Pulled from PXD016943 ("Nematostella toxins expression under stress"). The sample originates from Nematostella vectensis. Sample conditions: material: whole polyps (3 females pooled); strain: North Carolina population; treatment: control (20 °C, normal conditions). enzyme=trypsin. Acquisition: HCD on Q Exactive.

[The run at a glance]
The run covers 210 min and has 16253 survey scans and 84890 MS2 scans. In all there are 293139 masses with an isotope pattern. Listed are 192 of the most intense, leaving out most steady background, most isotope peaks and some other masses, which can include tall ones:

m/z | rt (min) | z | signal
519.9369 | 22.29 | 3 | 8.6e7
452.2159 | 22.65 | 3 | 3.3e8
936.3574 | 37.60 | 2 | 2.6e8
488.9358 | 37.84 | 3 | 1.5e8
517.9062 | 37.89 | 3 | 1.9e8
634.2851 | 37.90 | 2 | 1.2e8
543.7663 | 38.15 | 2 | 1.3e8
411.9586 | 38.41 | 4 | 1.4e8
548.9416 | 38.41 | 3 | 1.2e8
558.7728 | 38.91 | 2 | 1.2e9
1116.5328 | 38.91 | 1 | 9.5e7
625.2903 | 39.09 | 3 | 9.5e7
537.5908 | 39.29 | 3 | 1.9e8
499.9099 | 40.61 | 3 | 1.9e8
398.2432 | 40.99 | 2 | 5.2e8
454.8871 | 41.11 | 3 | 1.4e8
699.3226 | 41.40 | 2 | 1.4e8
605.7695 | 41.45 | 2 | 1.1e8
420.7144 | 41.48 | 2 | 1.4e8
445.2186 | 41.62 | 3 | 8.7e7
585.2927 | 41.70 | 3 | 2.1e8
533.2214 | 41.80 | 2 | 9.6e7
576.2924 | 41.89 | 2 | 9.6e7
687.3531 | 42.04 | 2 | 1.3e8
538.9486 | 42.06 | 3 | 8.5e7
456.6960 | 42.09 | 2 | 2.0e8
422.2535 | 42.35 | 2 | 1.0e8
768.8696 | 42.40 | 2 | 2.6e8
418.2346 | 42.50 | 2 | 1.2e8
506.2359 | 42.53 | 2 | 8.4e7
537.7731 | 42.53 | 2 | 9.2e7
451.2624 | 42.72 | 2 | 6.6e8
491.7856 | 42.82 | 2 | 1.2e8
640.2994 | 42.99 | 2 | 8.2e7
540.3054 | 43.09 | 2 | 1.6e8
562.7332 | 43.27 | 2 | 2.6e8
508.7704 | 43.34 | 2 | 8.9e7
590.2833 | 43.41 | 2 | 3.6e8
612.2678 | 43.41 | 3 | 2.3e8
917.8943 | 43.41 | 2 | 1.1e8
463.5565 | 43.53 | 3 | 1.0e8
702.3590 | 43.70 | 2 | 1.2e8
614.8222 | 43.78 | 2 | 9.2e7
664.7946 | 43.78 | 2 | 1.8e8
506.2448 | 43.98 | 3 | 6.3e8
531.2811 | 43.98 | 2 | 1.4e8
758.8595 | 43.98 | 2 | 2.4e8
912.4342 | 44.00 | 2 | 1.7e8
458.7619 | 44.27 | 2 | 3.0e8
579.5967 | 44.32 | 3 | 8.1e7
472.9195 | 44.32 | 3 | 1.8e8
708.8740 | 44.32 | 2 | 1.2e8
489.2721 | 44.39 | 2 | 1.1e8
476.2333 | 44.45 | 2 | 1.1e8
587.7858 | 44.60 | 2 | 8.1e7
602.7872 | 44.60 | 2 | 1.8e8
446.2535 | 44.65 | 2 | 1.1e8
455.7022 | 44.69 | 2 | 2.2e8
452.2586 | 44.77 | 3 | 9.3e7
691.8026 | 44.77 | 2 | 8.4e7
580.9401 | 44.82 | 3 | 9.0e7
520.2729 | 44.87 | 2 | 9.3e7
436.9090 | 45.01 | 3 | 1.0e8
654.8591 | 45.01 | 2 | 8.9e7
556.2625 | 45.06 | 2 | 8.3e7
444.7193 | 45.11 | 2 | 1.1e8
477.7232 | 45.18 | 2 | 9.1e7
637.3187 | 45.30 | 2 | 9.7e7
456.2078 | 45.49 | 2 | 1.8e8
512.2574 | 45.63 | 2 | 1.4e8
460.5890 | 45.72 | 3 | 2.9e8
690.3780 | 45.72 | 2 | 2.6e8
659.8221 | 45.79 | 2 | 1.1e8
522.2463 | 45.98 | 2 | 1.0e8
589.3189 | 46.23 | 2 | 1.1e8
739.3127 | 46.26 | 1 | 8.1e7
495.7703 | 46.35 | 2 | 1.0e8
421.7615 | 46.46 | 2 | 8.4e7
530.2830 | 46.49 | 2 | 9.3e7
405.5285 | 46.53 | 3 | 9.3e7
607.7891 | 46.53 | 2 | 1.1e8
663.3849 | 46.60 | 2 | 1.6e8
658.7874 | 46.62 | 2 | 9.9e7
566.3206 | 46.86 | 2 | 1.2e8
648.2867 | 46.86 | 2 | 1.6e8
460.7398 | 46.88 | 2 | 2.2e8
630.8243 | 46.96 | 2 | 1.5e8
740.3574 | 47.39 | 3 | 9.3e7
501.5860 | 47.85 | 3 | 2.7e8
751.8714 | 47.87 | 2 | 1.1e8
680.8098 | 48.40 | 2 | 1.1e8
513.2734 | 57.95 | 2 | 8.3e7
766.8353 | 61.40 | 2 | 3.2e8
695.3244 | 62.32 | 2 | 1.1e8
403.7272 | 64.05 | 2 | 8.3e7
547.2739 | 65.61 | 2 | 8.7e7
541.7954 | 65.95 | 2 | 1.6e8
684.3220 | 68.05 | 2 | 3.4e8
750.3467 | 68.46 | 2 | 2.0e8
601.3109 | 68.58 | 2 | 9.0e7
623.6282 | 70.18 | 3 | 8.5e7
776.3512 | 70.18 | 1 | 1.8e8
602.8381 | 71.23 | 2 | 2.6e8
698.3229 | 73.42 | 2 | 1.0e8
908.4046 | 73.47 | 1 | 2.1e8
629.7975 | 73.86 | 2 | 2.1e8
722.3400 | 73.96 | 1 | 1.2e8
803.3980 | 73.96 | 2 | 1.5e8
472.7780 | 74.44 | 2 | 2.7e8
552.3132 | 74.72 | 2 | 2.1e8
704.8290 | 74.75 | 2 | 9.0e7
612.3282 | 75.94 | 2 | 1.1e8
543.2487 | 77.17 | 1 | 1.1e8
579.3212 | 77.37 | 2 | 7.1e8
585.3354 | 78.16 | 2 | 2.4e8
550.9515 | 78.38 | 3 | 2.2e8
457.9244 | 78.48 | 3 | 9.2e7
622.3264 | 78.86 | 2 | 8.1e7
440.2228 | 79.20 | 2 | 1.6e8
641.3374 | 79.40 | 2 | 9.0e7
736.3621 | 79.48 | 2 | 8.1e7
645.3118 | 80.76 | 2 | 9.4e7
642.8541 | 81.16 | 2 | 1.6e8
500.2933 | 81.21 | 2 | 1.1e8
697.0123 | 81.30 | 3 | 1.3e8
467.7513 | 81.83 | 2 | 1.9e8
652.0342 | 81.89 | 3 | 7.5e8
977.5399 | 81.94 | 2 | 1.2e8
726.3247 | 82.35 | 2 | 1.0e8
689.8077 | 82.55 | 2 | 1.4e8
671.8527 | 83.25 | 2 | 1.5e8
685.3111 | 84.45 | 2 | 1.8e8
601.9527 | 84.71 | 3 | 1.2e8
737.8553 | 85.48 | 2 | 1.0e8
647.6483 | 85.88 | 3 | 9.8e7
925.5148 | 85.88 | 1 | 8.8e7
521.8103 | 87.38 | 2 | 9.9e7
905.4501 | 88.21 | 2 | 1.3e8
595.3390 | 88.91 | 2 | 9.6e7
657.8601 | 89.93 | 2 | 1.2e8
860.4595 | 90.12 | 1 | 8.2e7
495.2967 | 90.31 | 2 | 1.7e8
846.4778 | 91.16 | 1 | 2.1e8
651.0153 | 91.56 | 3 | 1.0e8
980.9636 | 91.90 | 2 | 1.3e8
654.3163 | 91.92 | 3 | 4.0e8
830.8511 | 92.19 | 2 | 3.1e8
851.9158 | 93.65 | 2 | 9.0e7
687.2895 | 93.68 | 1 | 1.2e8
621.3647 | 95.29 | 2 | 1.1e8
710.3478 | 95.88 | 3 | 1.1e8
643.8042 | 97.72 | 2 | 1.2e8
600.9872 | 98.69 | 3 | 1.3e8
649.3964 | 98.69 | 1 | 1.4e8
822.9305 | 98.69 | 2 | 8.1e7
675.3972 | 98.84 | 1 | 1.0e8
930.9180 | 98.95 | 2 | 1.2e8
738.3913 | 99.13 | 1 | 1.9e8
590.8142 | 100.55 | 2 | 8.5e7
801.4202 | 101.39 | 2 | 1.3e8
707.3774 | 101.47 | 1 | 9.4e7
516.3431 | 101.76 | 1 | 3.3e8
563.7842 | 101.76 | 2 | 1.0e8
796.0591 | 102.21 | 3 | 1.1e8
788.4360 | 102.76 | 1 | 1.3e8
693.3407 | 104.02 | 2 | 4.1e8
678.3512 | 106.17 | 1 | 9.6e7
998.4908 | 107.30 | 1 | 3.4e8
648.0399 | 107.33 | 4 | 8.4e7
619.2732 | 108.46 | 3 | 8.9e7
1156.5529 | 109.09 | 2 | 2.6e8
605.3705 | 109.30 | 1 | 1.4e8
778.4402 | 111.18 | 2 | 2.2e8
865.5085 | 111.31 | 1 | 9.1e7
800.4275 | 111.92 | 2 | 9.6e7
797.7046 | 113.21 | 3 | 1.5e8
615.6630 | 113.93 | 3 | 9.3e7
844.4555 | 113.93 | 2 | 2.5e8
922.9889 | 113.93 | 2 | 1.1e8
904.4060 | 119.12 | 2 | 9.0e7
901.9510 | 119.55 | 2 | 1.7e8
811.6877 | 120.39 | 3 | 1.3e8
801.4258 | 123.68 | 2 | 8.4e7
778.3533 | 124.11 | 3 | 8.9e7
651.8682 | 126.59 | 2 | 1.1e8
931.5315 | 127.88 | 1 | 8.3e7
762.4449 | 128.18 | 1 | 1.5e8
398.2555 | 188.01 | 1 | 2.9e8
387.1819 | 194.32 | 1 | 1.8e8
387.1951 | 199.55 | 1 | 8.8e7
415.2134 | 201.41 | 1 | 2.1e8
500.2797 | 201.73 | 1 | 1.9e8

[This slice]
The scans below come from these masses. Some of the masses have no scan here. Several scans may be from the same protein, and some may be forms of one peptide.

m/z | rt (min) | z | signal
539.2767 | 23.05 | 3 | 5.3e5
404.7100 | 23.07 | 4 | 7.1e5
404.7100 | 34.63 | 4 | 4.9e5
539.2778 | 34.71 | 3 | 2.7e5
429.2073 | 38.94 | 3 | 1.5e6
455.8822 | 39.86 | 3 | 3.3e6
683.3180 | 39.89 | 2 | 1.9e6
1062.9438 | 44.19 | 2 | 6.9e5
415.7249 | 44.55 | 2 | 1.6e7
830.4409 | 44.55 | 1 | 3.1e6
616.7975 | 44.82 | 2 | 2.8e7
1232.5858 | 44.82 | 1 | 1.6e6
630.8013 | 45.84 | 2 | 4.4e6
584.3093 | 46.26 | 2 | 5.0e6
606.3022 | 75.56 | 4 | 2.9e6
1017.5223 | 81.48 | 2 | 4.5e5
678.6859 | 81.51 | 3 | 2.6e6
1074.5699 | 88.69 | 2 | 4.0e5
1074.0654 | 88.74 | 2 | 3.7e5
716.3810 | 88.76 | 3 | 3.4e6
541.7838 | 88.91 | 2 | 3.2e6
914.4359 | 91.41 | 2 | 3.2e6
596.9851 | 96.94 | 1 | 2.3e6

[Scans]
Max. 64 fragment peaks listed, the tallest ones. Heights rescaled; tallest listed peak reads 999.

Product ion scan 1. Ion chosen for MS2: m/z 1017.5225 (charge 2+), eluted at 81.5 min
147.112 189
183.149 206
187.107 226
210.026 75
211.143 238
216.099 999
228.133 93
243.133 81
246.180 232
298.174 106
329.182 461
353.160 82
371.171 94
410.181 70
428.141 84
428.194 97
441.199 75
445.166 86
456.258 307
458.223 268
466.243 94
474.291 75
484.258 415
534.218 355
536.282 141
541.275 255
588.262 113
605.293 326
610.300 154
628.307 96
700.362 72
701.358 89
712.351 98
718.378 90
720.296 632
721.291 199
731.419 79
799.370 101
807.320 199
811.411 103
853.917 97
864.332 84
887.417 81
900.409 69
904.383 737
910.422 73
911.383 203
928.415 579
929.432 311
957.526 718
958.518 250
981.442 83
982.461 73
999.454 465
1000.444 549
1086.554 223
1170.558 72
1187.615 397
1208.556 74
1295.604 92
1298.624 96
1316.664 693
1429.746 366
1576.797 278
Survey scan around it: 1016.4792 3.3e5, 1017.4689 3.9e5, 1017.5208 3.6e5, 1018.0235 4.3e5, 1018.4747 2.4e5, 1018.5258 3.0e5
Fragment assignments: y1 = 147.112 | y2 = 246.180 | y4 = 474.291 | y6 = 731.419 | y8 = 957.526 | y9 = 1086.554 | y10 = 1187.615 | y11 = 1316.664 | y12 = 1429.746 | y13 = 1576.797 | b2 = 216.099 | b3 = 329.182 | b4 = 458.223 | b5 = 605.293 | b6 = 718.378 | y11-H2O = 1298.624 | b4-NH3 = 441.199 | b5-NH3 = 588.262 | b6-H2O = 700.362 | b6-NH3 = 701.358 | int NI = 228.133 | int IE = 243.133 | int PEEKEV = 712.351
Putative peptide: TNIEFIETEPEEKEVVK
Reliability: 99%
Next best: nothing close

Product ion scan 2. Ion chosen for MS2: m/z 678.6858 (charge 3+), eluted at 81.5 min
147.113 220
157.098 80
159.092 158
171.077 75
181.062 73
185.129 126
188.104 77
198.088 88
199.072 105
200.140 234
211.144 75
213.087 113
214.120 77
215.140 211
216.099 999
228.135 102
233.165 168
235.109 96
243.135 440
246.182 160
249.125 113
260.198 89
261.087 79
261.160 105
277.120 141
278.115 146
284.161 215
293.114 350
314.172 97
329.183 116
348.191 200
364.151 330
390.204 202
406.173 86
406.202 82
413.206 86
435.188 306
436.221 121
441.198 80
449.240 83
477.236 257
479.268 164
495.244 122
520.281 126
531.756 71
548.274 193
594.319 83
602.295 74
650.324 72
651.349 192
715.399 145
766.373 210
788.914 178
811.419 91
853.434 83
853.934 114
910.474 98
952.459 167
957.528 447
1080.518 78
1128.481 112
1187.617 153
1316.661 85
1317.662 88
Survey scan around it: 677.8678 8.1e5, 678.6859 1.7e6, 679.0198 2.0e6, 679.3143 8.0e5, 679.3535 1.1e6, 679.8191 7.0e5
Same neutral mass as scan 1, at another charge and at about the same time. The peaks in common include that scan's b2, b3, y1, y2, y8, y10 and y11.
Fragment assignments: y1 = 147.113 | y2 = 246.182 | y8 = 957.528 | y8++ = 479.268 | y10 = 1187.617 | y10++ = 594.319 | y11 = 1316.661 | y13++ = 788.914 | y14++ = 853.434 | b2 = 216.099 | b3 = 329.183 | y11-NH3++ = 650.324 | b2-H2O = 198.088 | b2-NH3 = 199.072 | b4-NH3 = 441.198 | a2 = 188.104 | int IEF = 390.204 | y14++ M+1 = 853.934 | y11 M+1 = 1317.662
Putative peptide: TNIEFIETEPEEKEVVK
Reliability: 99%
Next best: nothing close

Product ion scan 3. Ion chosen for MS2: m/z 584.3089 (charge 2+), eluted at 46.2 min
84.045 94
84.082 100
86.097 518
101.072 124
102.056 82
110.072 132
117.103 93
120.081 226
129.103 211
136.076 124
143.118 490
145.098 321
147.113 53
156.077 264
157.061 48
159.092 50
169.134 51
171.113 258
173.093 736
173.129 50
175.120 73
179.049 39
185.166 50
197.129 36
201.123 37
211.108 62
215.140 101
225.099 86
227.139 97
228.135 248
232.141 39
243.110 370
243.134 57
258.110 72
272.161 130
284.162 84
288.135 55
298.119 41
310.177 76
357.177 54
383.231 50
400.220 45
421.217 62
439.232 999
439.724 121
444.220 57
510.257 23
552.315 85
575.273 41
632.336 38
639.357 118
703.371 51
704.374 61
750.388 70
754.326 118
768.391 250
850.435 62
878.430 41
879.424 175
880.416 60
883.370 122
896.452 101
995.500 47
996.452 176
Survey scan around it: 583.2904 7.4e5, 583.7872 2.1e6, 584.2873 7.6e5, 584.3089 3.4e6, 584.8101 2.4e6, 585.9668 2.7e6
Fragment assignments: y1 = 156.077 | y2 = 243.110 | y4 = 439.232 | y5 = 552.315 | y7 = 768.391 | y8 = 896.452 | b2 = 173.093 | b3 = 272.161 | b4 = 400.220 | y2-H2O = 225.099 | y4-H2O = 421.217 | y7-H2O = 750.388 | y8-NH3 = 879.424 | y8-H2O++ = 439.724 | a2 = 145.098 | int AV-CO = 143.118 | int PV-CO = 169.134 | int AV = 171.113 | int SI-CO = 173.129 | int PV = 197.129 | int SI = 201.123 | int VQ = 228.135 | int QE = 258.110 | int PVS = 284.162 | int VQE = 357.177 | imm E-H2O = 84.045 | imm L/I = 86.097 | imm Q = 101.072 | imm E = 102.056 | imm H = 110.072
Putative peptide: TAVQESIPVSH
Reliability: 99%
Next best: nothing close

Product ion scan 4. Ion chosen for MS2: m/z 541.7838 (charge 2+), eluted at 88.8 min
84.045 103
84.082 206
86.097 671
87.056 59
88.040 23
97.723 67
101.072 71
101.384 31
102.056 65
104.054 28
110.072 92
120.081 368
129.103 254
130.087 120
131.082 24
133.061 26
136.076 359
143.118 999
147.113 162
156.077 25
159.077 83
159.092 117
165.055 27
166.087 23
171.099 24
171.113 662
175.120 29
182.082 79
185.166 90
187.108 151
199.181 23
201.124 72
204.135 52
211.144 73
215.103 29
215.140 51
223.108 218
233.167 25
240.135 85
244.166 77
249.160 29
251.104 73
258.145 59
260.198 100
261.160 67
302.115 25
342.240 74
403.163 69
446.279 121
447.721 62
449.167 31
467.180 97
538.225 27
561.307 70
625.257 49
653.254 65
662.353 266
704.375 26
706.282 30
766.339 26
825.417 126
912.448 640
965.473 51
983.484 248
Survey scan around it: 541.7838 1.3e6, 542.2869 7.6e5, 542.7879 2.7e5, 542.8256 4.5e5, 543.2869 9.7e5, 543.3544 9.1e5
Fragment assignments: y1 = 147.113 | y2 = 260.198 | y3 = 446.279 | y4 = 561.307 | y5 = 662.353 | y6 = 825.417 | y7 = 912.448 | y8 = 983.484 | b2 = 171.113 | b3 = 258.145 | y1-H2O = 129.103 | y1-NH3 = 130.087 | y7-H2O++ = 447.721 | y8-H2O = 965.473 | b3-H2O = 240.135 | a2 = 143.118 | int AS-CO = 131.082 | int AS = 159.077 | int SY-CO = 223.108 | int SY = 251.104 | int DW = 302.115 | int TDW = 403.163 | int SYTD = 467.180 | imm K-NH3 = 84.082 | imm L/I = 86.097 | imm D = 88.040 | imm Y = 136.076 | imm W = 159.092
Putative peptide: VASYTDWIK
Reliability: 99%
Next best: nothing close

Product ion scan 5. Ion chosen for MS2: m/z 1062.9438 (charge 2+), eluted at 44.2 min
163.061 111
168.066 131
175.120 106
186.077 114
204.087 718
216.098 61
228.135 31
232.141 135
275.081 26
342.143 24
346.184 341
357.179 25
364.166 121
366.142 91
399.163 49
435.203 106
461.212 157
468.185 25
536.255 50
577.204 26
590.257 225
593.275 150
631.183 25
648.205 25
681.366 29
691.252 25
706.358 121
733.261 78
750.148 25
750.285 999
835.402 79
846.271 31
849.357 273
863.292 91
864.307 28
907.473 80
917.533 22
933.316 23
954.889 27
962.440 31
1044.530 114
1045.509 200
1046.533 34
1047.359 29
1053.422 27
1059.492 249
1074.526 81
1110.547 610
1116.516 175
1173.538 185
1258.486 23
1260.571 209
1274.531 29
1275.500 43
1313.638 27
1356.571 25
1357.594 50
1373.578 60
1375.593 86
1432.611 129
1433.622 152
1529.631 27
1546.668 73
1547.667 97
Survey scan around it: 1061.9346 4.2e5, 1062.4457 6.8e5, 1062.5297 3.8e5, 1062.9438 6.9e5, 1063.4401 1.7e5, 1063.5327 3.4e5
Fragment assignments: y1 = 175.120 | y2 = 232.141 | y3 = 346.184 | y4 = 461.212 | y5 = 590.257 | y6 = 750.285 | y7 = 849.357 | y8 = 962.440 | y9 = 1059.492 | y10 = 1116.516 | y11 = 1173.538 | y12 = 1260.571 | y13 = 1375.593 | y14 = 1432.611 | y15 = 1546.668 | b3 = 216.098 | b7 = 577.204 | b8 = 691.252 | b10 = 863.292 | b16 = 1373.578 | y6-NH3 = 733.261 | y13-H2O = 1357.594 | y15-NH3 = 1529.631 | b5-H2O = 342.143 | b6-H2O = 399.163 | b10-NH3 = 846.271 | b13-NH3 = 1047.359 | prec-NH3++ = 1053.422 | int C[+57.0215]N = 275.081 | y14 M+1 = 1433.622 | y15 M+1 = 1547.667
Putative peptide: SGASGGC[+57.0215]NGDSGGPLVC[+57.0215]EDNGR picked at isotope +2
Reliability: 99%
Next best: nothing close

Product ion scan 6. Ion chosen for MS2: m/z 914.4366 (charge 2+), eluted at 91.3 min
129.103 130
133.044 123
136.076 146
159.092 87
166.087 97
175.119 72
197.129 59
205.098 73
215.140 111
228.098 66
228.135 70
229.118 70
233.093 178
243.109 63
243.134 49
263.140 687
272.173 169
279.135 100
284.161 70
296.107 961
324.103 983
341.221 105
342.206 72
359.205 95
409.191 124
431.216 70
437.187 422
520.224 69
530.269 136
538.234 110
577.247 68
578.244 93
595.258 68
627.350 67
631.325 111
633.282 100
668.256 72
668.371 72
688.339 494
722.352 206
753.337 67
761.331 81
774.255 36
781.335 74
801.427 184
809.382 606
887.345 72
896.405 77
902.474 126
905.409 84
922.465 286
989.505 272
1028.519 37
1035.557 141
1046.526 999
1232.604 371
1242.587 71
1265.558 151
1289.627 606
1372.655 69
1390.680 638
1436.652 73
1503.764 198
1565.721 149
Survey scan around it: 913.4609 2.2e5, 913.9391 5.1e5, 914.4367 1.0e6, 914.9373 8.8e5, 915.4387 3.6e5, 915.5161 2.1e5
Fragment assignments: y1 = 175.119 | y2 = 272.173 | y3 = 359.205 | y5 = 530.269 | y6 = 631.325 | y7 = 688.339 | y8 = 801.427 | y9 = 902.474 | y10 = 989.505 | y11 = 1046.526 | y12 = 1232.604 | y13 = 1289.627 | y14 = 1390.680 | y15 = 1503.764 | b2 = 324.103 | b3 = 437.187 | b4 = 538.234 | b5 = 595.258 | b6 = 781.335 | y11-H2O = 1028.519 | y14-H2O = 1372.655 | b4-H2O = 520.224 | b5-H2O = 577.247 | a1 = 133.044 | a2 = 296.107 | a3 = 409.191 | a6 = 753.337 | prec-NH3++ = 905.409 | int IT-H2O = 197.129 | int IT = 215.140 | imm Y = 136.076 | imm W = 159.092
Putative peptide: C[+57.0215]YITGWGSTIGTGNSPR picked at isotope +1
Reliability: 99%
Next best: nothing close

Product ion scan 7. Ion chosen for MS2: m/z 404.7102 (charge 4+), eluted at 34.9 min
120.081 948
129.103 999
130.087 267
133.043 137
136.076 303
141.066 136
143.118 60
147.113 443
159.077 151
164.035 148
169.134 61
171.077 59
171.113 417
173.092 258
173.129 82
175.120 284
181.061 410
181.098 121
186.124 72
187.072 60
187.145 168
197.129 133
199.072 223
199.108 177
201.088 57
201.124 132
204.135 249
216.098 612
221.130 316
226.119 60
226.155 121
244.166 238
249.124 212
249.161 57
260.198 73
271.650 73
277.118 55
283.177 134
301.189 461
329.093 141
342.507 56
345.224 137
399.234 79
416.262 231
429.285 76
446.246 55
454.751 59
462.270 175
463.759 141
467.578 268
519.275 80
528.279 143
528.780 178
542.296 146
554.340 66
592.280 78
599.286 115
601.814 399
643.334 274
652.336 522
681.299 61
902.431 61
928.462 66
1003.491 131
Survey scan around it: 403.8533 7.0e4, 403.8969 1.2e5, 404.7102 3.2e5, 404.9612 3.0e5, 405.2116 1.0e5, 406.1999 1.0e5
Fragment assignments: y1 = 147.113 | y2 = 204.135 | y3 = 301.189 | y4 = 429.285 | y7++ = 399.234 | y8++ = 463.759 | y9++ = 528.279 | y10++ = 601.814 | y11++ = 652.336 | y12+++ = 467.578 | b2 = 216.098 | y1-H2O = 129.103 | y1-NH3 = 130.087 | y2-H2O = 186.124 | y3-H2O = 283.177 | y8-H2O++ = 454.751 | y9-H2O++ = 519.275 | y11-H2O++ = 643.334 | b2-NH3 = 199.072 | int PT-CO = 171.113 | int PT-H2O = 181.098 | int PT = 199.108 | int TF-CO = 221.130 | int QP = 226.119 | int PK = 226.155 | int TF = 249.124 | int FE = 277.118 | imm F = 120.081 | y9++ M+1 = 528.780
Putative peptide: SQPTFEEDRPKPGK
Reliability: 99%
Next best: nothing close

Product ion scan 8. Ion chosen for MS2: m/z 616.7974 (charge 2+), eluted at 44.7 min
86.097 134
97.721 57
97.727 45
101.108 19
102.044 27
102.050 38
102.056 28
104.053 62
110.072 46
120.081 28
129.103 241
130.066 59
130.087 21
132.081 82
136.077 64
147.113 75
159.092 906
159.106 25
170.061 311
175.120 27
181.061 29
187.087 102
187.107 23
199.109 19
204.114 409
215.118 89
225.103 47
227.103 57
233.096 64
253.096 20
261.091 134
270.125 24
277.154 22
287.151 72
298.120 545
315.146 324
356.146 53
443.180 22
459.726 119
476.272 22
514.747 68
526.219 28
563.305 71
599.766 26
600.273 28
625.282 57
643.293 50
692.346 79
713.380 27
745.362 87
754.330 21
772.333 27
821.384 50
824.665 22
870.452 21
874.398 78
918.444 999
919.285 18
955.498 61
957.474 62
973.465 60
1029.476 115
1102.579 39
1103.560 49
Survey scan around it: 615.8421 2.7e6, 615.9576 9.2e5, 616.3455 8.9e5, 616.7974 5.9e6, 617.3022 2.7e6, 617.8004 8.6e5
Fragment assignments: y1 = 147.113 | y4 = 476.272 | y5 = 563.305 | y6 = 692.346 | y7 = 821.384 | y8 = 918.444 | y8++ = 459.726 | b2 = 315.146 | y1-H2O = 129.103 | y1-NH3 = 130.087 | y9-NH3 = 1029.476 | y9-H2O++ = 514.747 | b2-NH3 = 298.120 | a2 = 287.151 | int PE-CO = 199.109 | int PE = 227.103 | int PEE = 356.146 | int PEES = 443.180 | int PEESTV = 643.293 | imm K = 101.108 | imm E = 102.056 | imm W = 159.092
Putative peptide: WQPEESTVEK
Reliability: 99%
Next best: nothing close

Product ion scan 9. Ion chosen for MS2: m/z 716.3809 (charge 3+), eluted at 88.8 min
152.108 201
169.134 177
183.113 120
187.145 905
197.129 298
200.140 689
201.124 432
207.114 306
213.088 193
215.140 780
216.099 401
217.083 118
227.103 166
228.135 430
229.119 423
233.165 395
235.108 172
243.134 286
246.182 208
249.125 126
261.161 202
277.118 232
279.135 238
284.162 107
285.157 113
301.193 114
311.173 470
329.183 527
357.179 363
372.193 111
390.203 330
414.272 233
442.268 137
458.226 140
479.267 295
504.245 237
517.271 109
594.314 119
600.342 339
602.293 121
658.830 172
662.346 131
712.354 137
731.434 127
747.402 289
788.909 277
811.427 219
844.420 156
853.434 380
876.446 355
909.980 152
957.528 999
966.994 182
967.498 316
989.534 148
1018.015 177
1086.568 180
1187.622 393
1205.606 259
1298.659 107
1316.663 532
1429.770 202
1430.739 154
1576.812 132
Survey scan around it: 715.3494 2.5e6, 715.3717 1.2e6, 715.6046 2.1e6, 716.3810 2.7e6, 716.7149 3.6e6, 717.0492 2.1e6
Relative to scan 2, this peptide measures about 113.09 Da heavier. Shared peaks include that scan's y2, y8, y8++, y10, y10++, y11, y13++ and y14++. Moved by the same mass: that scan's b2 to 329.183 (b3 here), b3 to 442.268 (b4 here).
Fragment assignments: y2 = 246.182 | y6 = 731.434 | y8 = 957.528 | y8++ = 479.267 | y9 = 1086.568 | y10 = 1187.622 | y10++ = 594.314 | y11 = 1316.663 | y11++ = 658.830 | y13 = 1576.812 | y13++ = 788.909 | y14++ = 853.434 | y15++ = 909.980 | y16++ = 966.994 | b2 = 215.140 | b3 = 329.183 | b4 = 442.268 | y11-H2O = 1298.659 | y14-H2O++ = 844.420 | b2-H2O = 197.129 | b3-H2O = 311.173 | a2 = 187.145 | a3 = 301.193 | a4 = 414.272 | int NI-CO = 200.140 | int EV-CO = 201.124 | int TN = 216.099 | int EP = 227.103 | int NI = 228.135 | int EV = 229.119 | int FI-CO = 233.165 | int IE = 243.134 | int EF-CO = 249.125 | int FI = 261.161 | int EF = 277.118 | int NIE = 357.179 | int IEF-H2O = 372.193 | int IEF = 390.203 | int TNIE = 458.226 | int NIEF = 504.245 | int PEEKEV = 712.354 | y16++ M+1 = 967.498
Putative peptide: LTNIEFIETEPEEKEVVK
Reliability: 99%
Next best: nothing close

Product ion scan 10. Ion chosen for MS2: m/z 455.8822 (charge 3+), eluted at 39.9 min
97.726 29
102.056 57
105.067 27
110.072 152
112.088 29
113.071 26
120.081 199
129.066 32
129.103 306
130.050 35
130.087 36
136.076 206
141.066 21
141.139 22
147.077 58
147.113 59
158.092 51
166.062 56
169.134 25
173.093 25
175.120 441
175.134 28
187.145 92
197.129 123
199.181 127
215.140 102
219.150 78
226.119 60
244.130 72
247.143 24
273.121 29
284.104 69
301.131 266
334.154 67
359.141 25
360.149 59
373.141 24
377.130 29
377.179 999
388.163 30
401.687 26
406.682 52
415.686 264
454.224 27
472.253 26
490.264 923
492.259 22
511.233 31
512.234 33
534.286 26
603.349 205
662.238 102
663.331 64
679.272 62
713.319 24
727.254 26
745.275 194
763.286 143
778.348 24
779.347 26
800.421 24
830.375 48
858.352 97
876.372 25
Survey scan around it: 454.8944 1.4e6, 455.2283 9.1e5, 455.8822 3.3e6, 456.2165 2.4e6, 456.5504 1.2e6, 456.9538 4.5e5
Fragment assignments: y1 = 175.120 | y3 = 377.179 | y4 = 490.264 | y5 = 603.349 | b2 = 301.131 | b3 = 388.163 | b6 = 662.238 | b7 = 763.286 | b8 = 876.372 | y1-NH3 = 158.092 | y2-NH3 = 273.121 | y3-NH3 = 360.149 | y4-H2O = 472.253 | b7-H2O = 745.275 | b7-H2O++ = 373.141 | b8-H2O = 858.352 | int TL-CO = 187.145 | int TL-H2O = 197.129 | int TL = 215.140 | imm H = 110.072 | imm R-NH3 = 112.088 | imm Y = 136.076
Putative peptide: YHSC[+57.0215]GGTLISDR
Reliability: 99%
Next best: nothing close

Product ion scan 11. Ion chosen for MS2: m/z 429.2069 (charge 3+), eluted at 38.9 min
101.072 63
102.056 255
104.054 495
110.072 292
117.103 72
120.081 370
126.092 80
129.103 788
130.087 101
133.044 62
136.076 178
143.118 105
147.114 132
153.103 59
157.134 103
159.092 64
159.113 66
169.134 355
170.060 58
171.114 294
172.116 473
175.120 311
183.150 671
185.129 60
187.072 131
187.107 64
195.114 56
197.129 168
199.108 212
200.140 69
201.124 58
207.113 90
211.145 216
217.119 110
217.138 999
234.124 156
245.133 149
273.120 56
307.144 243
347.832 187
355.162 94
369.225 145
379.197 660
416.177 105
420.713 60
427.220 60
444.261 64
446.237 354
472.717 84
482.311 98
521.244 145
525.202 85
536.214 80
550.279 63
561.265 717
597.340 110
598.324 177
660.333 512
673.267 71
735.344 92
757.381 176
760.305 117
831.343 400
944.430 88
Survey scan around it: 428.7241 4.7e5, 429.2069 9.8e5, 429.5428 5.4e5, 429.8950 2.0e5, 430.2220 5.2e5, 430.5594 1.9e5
Fragment assignments: y1 = 147.114 | y2 = 307.144 | y4 = 536.214 | y5 = 673.267 | y6 = 760.305 | y7 = 831.343 | y7++ = 416.177 | y8 = 944.430 | y8++ = 472.717 | y9++ = 521.244 | y9+++ = 347.832 | b2 = 245.133 | y1-H2O = 129.103 | y1-NH3 = 130.087 | a2 = 217.138 | imm M = 104.054 | imm H = 110.072 | imm C(cam) = 133.044
Putative peptide: MLPIASHNDC[+57.0215]K
Reliability: 99%
Next best: nothing close

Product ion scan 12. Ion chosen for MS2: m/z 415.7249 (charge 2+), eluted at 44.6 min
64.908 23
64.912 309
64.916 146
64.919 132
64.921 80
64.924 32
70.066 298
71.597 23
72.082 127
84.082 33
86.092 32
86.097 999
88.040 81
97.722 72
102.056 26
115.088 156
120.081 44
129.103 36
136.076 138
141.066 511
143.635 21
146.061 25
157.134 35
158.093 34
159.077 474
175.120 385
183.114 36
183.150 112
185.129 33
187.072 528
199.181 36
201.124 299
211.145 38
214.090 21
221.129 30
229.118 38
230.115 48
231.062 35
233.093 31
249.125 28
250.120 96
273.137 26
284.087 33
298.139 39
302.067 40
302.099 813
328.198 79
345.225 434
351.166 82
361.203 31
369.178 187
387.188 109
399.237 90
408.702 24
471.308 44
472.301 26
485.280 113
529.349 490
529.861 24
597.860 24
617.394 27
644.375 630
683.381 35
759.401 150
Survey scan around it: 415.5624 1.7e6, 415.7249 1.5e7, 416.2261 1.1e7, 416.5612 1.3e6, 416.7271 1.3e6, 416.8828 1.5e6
Fragment assignments: y1 = 175.120 | y3 = 345.225 | y5 = 529.349 | y6 = 644.375 | y7 = 759.401 | b2 = 187.072 | b3 = 302.099 | y1-NH3 = 158.093 | y3-NH3 = 328.198 | y4-NH3 = 399.237 | b3-H2O = 284.087 | a2 = 159.077 | int IA-CO = 157.134 | int IA = 185.129 | int DI-CO = 201.124 | int DI = 229.118 | int DD = 231.062 | imm L/I = 86.097 | imm D = 88.040
Putative peptide: ADDIAGIR
Reliability: 98%
Next best: nothing close

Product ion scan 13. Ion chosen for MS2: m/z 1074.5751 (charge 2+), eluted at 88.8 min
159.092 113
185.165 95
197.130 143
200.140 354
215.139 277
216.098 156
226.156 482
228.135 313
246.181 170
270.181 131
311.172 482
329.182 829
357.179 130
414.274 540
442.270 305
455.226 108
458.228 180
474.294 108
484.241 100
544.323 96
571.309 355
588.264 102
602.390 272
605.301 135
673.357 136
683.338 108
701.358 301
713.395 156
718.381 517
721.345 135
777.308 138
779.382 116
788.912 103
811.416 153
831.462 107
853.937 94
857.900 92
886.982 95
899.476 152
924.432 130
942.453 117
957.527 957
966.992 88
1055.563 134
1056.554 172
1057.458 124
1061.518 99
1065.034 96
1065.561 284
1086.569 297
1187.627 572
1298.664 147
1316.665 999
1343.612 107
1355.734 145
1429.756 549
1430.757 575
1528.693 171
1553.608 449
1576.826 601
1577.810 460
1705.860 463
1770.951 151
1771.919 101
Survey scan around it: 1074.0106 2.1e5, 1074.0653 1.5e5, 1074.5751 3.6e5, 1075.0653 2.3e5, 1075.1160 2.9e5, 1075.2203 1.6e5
Fragment assignments: y2 = 246.181 | y4 = 474.294 | y5 = 602.390 | y8 = 957.527 | y9 = 1086.569 | y10 = 1187.627 | y11 = 1316.665 | y12 = 1429.756 | y13 = 1576.826 | y13++ = 788.912 | y14 = 1705.860 | y16++ = 966.992 | b2 = 215.139 | b3 = 329.182 | b4 = 442.270 | b5 = 571.309 | b6 = 718.381 | b7 = 831.462 | y11-H2O = 1298.664 | b2-H2O = 197.130 | b3-H2O = 311.172 | b6-NH3 = 701.358 | b13-NH3 = 1528.693 | b16-H2O++ = 942.453 | a4 = 414.274 | prec-NH3++ = 1065.561 | int NI-CO = 200.140 | int TN = 216.098 | int NI = 228.135 | int NIE = 357.179 | int TNIE = 458.228 | int PEEK = 484.241 | y12 M+1 = 1430.757
Putative peptide: LTNIEFIETEPEEKEVVK picked at isotope +1
Reliability: 99%
Next best: nothing close

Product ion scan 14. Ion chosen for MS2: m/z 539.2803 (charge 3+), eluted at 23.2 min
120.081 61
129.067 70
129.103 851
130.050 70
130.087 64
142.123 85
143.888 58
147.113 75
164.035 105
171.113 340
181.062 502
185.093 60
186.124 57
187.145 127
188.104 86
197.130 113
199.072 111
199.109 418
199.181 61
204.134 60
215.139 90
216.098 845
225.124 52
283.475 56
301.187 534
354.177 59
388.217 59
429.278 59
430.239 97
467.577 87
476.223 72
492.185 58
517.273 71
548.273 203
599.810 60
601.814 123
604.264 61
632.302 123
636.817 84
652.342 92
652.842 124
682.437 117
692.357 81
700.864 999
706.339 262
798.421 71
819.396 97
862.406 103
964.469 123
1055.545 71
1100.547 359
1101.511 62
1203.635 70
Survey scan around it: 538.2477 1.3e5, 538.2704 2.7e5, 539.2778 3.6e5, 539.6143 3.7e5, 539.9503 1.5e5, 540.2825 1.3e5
The same neutral mass as scan 7, in a different charge state, but 12 min earlier. Recurring here: that scan's b2, y1, y2, y3, y4, y10++, y11++ and y12+++.
Fragment assignments: y1 = 147.113 | y2 = 204.134 | y3 = 301.187 | y4 = 429.278 | y6 = 682.437 | y9 = 1055.545 | y10++ = 601.814 | y11++ = 652.342 | y12++ = 700.864 | y12+++ = 467.577 | b2 = 216.098 | y1-H2O = 129.103 | y1-NH3 = 130.087 | y2-H2O = 186.124 | y12-NH3++ = 692.357 | b2-NH3 = 199.072 | a2 = 188.104 | int PTFEE = 604.264 | imm F = 120.081 | y11++ M+1 = 652.842
Putative peptide: SQPTFEEDRPKPGK
Reliability: 99%
Next best: nothing close

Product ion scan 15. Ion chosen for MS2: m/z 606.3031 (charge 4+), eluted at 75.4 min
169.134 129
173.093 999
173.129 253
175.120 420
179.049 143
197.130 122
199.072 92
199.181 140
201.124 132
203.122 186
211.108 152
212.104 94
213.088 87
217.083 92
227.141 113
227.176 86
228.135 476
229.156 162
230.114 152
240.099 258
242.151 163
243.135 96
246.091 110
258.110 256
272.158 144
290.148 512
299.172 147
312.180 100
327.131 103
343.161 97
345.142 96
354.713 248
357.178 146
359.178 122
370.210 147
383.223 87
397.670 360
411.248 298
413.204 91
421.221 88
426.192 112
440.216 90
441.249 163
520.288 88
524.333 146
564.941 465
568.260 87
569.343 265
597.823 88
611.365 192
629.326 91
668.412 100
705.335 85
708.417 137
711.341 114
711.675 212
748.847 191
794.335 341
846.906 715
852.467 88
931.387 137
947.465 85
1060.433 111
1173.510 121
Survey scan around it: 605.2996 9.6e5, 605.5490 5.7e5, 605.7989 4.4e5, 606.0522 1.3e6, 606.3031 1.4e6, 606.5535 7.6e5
Fragment assignments: y1 = 175.120 | y2 = 290.148 | y6 = 794.335 | y6++ = 397.670 | y7 = 931.387 | y8 = 1060.433 | y9 = 1173.510 | y11++ = 705.335 | y12++ = 748.847 | y14++ = 846.906 | y14+++ = 564.941 | b2 = 173.093 | b3 = 272.158 | b19+++ = 711.341 | int AVQ = 299.172 | int QES-H2O = 327.131 | int QES = 345.142 | int VQE = 357.178 | int PVSH = 421.221 | int PVSHV = 520.288 | b19+++ M+1 = 711.675
Putative peptide: TAVQESIPVSHVIEHPEYDDR picked at isotope +1
Reliability: 99%
Next best: nothing close

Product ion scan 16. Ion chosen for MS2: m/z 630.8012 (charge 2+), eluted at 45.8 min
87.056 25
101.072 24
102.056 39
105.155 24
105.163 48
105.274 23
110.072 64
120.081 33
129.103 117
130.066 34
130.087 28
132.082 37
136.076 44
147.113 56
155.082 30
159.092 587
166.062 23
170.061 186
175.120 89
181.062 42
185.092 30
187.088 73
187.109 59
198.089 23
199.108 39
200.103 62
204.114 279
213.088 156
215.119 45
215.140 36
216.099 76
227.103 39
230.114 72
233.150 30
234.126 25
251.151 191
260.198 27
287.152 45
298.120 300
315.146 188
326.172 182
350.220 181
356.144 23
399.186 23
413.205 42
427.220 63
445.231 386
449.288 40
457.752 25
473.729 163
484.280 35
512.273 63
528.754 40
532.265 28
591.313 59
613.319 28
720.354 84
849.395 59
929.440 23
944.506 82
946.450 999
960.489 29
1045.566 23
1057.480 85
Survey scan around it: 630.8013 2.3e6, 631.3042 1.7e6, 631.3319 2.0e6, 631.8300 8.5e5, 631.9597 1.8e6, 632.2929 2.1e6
Fragment assignments: y1 = 175.120 | y5 = 591.313 | y6 = 720.354 | y7 = 849.395 | y8 = 946.450 | y8++ = 473.729 | b2 = 315.146 | y9-NH3 = 1057.480 | y9-H2O++ = 528.754 | b2-NH3 = 298.120 | a2 = 287.152 | int PE-CO = 199.108 | int PE = 227.103 | int PEE = 356.144 | imm Q = 101.072 | imm E = 102.056 | imm W = 159.092
Putative peptide: WQPEESTVER
Reliability: 95%
Next best: nothing close

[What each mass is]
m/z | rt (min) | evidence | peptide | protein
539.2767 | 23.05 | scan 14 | SQPTFEEDRPKPGK | Uncharacterized protein (A7RX44)
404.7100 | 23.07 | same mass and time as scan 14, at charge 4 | SQPTFEEDRPKPGK | Uncharacterized protein (A7RX44)
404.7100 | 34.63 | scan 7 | SQPTFEEDRPKPGK | Uncharacterized protein (A7RX44)
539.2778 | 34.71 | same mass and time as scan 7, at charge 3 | SQPTFEEDRPKPGK | Uncharacterized protein (A7RX44)
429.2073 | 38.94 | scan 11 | MLPIASHNDC[+57.0215]K | Peptidase S1 domain-containing protein (A7SNF5)
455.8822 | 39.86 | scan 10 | YHSC[+57.0215]GGTLISDR | Peptidase S1 domain-containing protein (A7SNF5)
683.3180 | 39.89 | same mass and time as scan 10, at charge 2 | YHSC[+57.0215]GGTLISDR | Peptidase S1 domain-containing protein (A7SNF5)
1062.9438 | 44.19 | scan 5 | SGASGGC[+57.0215]NGDSGGPLVC[+57.0215]EDNGR picked at isotope +2 | Peptidase S1 domain-containing protein (A7SNF5)
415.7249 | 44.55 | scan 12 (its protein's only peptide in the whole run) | ADDIAGIR | Peptidase metallopeptidase domain-containing protein (A7SCE8) (rests on one peptide)
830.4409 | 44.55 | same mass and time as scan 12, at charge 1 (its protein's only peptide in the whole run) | ADDIAGIR | Peptidase metallopeptidase domain-containing protein (A7SCE8) (rests on one peptide)
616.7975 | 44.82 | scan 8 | WQPEESTVEK | Uncharacterized protein (A7RX44)
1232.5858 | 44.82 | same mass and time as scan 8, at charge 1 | WQPEESTVEK | Uncharacterized protein (A7RX44)
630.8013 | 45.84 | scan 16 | WQPEESTVER | Uncharacterized protein (A7RX44)
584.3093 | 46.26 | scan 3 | TAVQESIPVSH | Peptidase S1 domain-containing protein (A7SNF5)
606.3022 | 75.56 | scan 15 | TAVQESIPVSHVIEHPEYDDR picked at isotope +1 | Peptidase S1 domain-containing protein (A7SNF5)
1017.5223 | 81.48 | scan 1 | TNIEFIETEPEEKEVVK | Uncharacterized protein (A7RX44)
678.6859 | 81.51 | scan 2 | TNIEFIETEPEEKEVVK | Uncharacterized protein (A7RX44)
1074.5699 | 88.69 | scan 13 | LTNIEFIETEPEEKEVVK picked at isotope +1 | Uncharacterized protein (A7RX44)
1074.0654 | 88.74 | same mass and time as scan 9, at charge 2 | LTNIEFIETEPEEKEVVK | Uncharacterized protein (A7RX44)
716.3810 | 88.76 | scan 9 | LTNIEFIETEPEEKEVVK | Uncharacterized protein (A7RX44)
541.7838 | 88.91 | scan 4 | VASYTDWIK | Peptidase S1 domain-containing protein (A7SNF5)
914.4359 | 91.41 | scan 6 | C[+57.0215]YITGWGSTIGTGNSPR picked at isotope +1 | Peptidase S1 domain-containing protein (A7SNF5)
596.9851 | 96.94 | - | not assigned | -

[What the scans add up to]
- Scans 1, 2, 7, 8, 9, 13, 14 and 16: 5 peptides of Uncharacterized protein (NEMVEDRAFT_v1g241282, A7RX44). These scans cover residues 30-43, 48-57, 141-158 and 200-209 of its 1747 residues.
- Scans 3, 4, 5, 6, 10, 11 and 15: 7 peptides of Peptidase S1 domain-containing protein (NEMVEDRAFT_v1g124772, A7SNF5). These scans cover residues 40-51, 81-101, 140-156, 162-172, 191-212 and 237-245 of its 261 residues.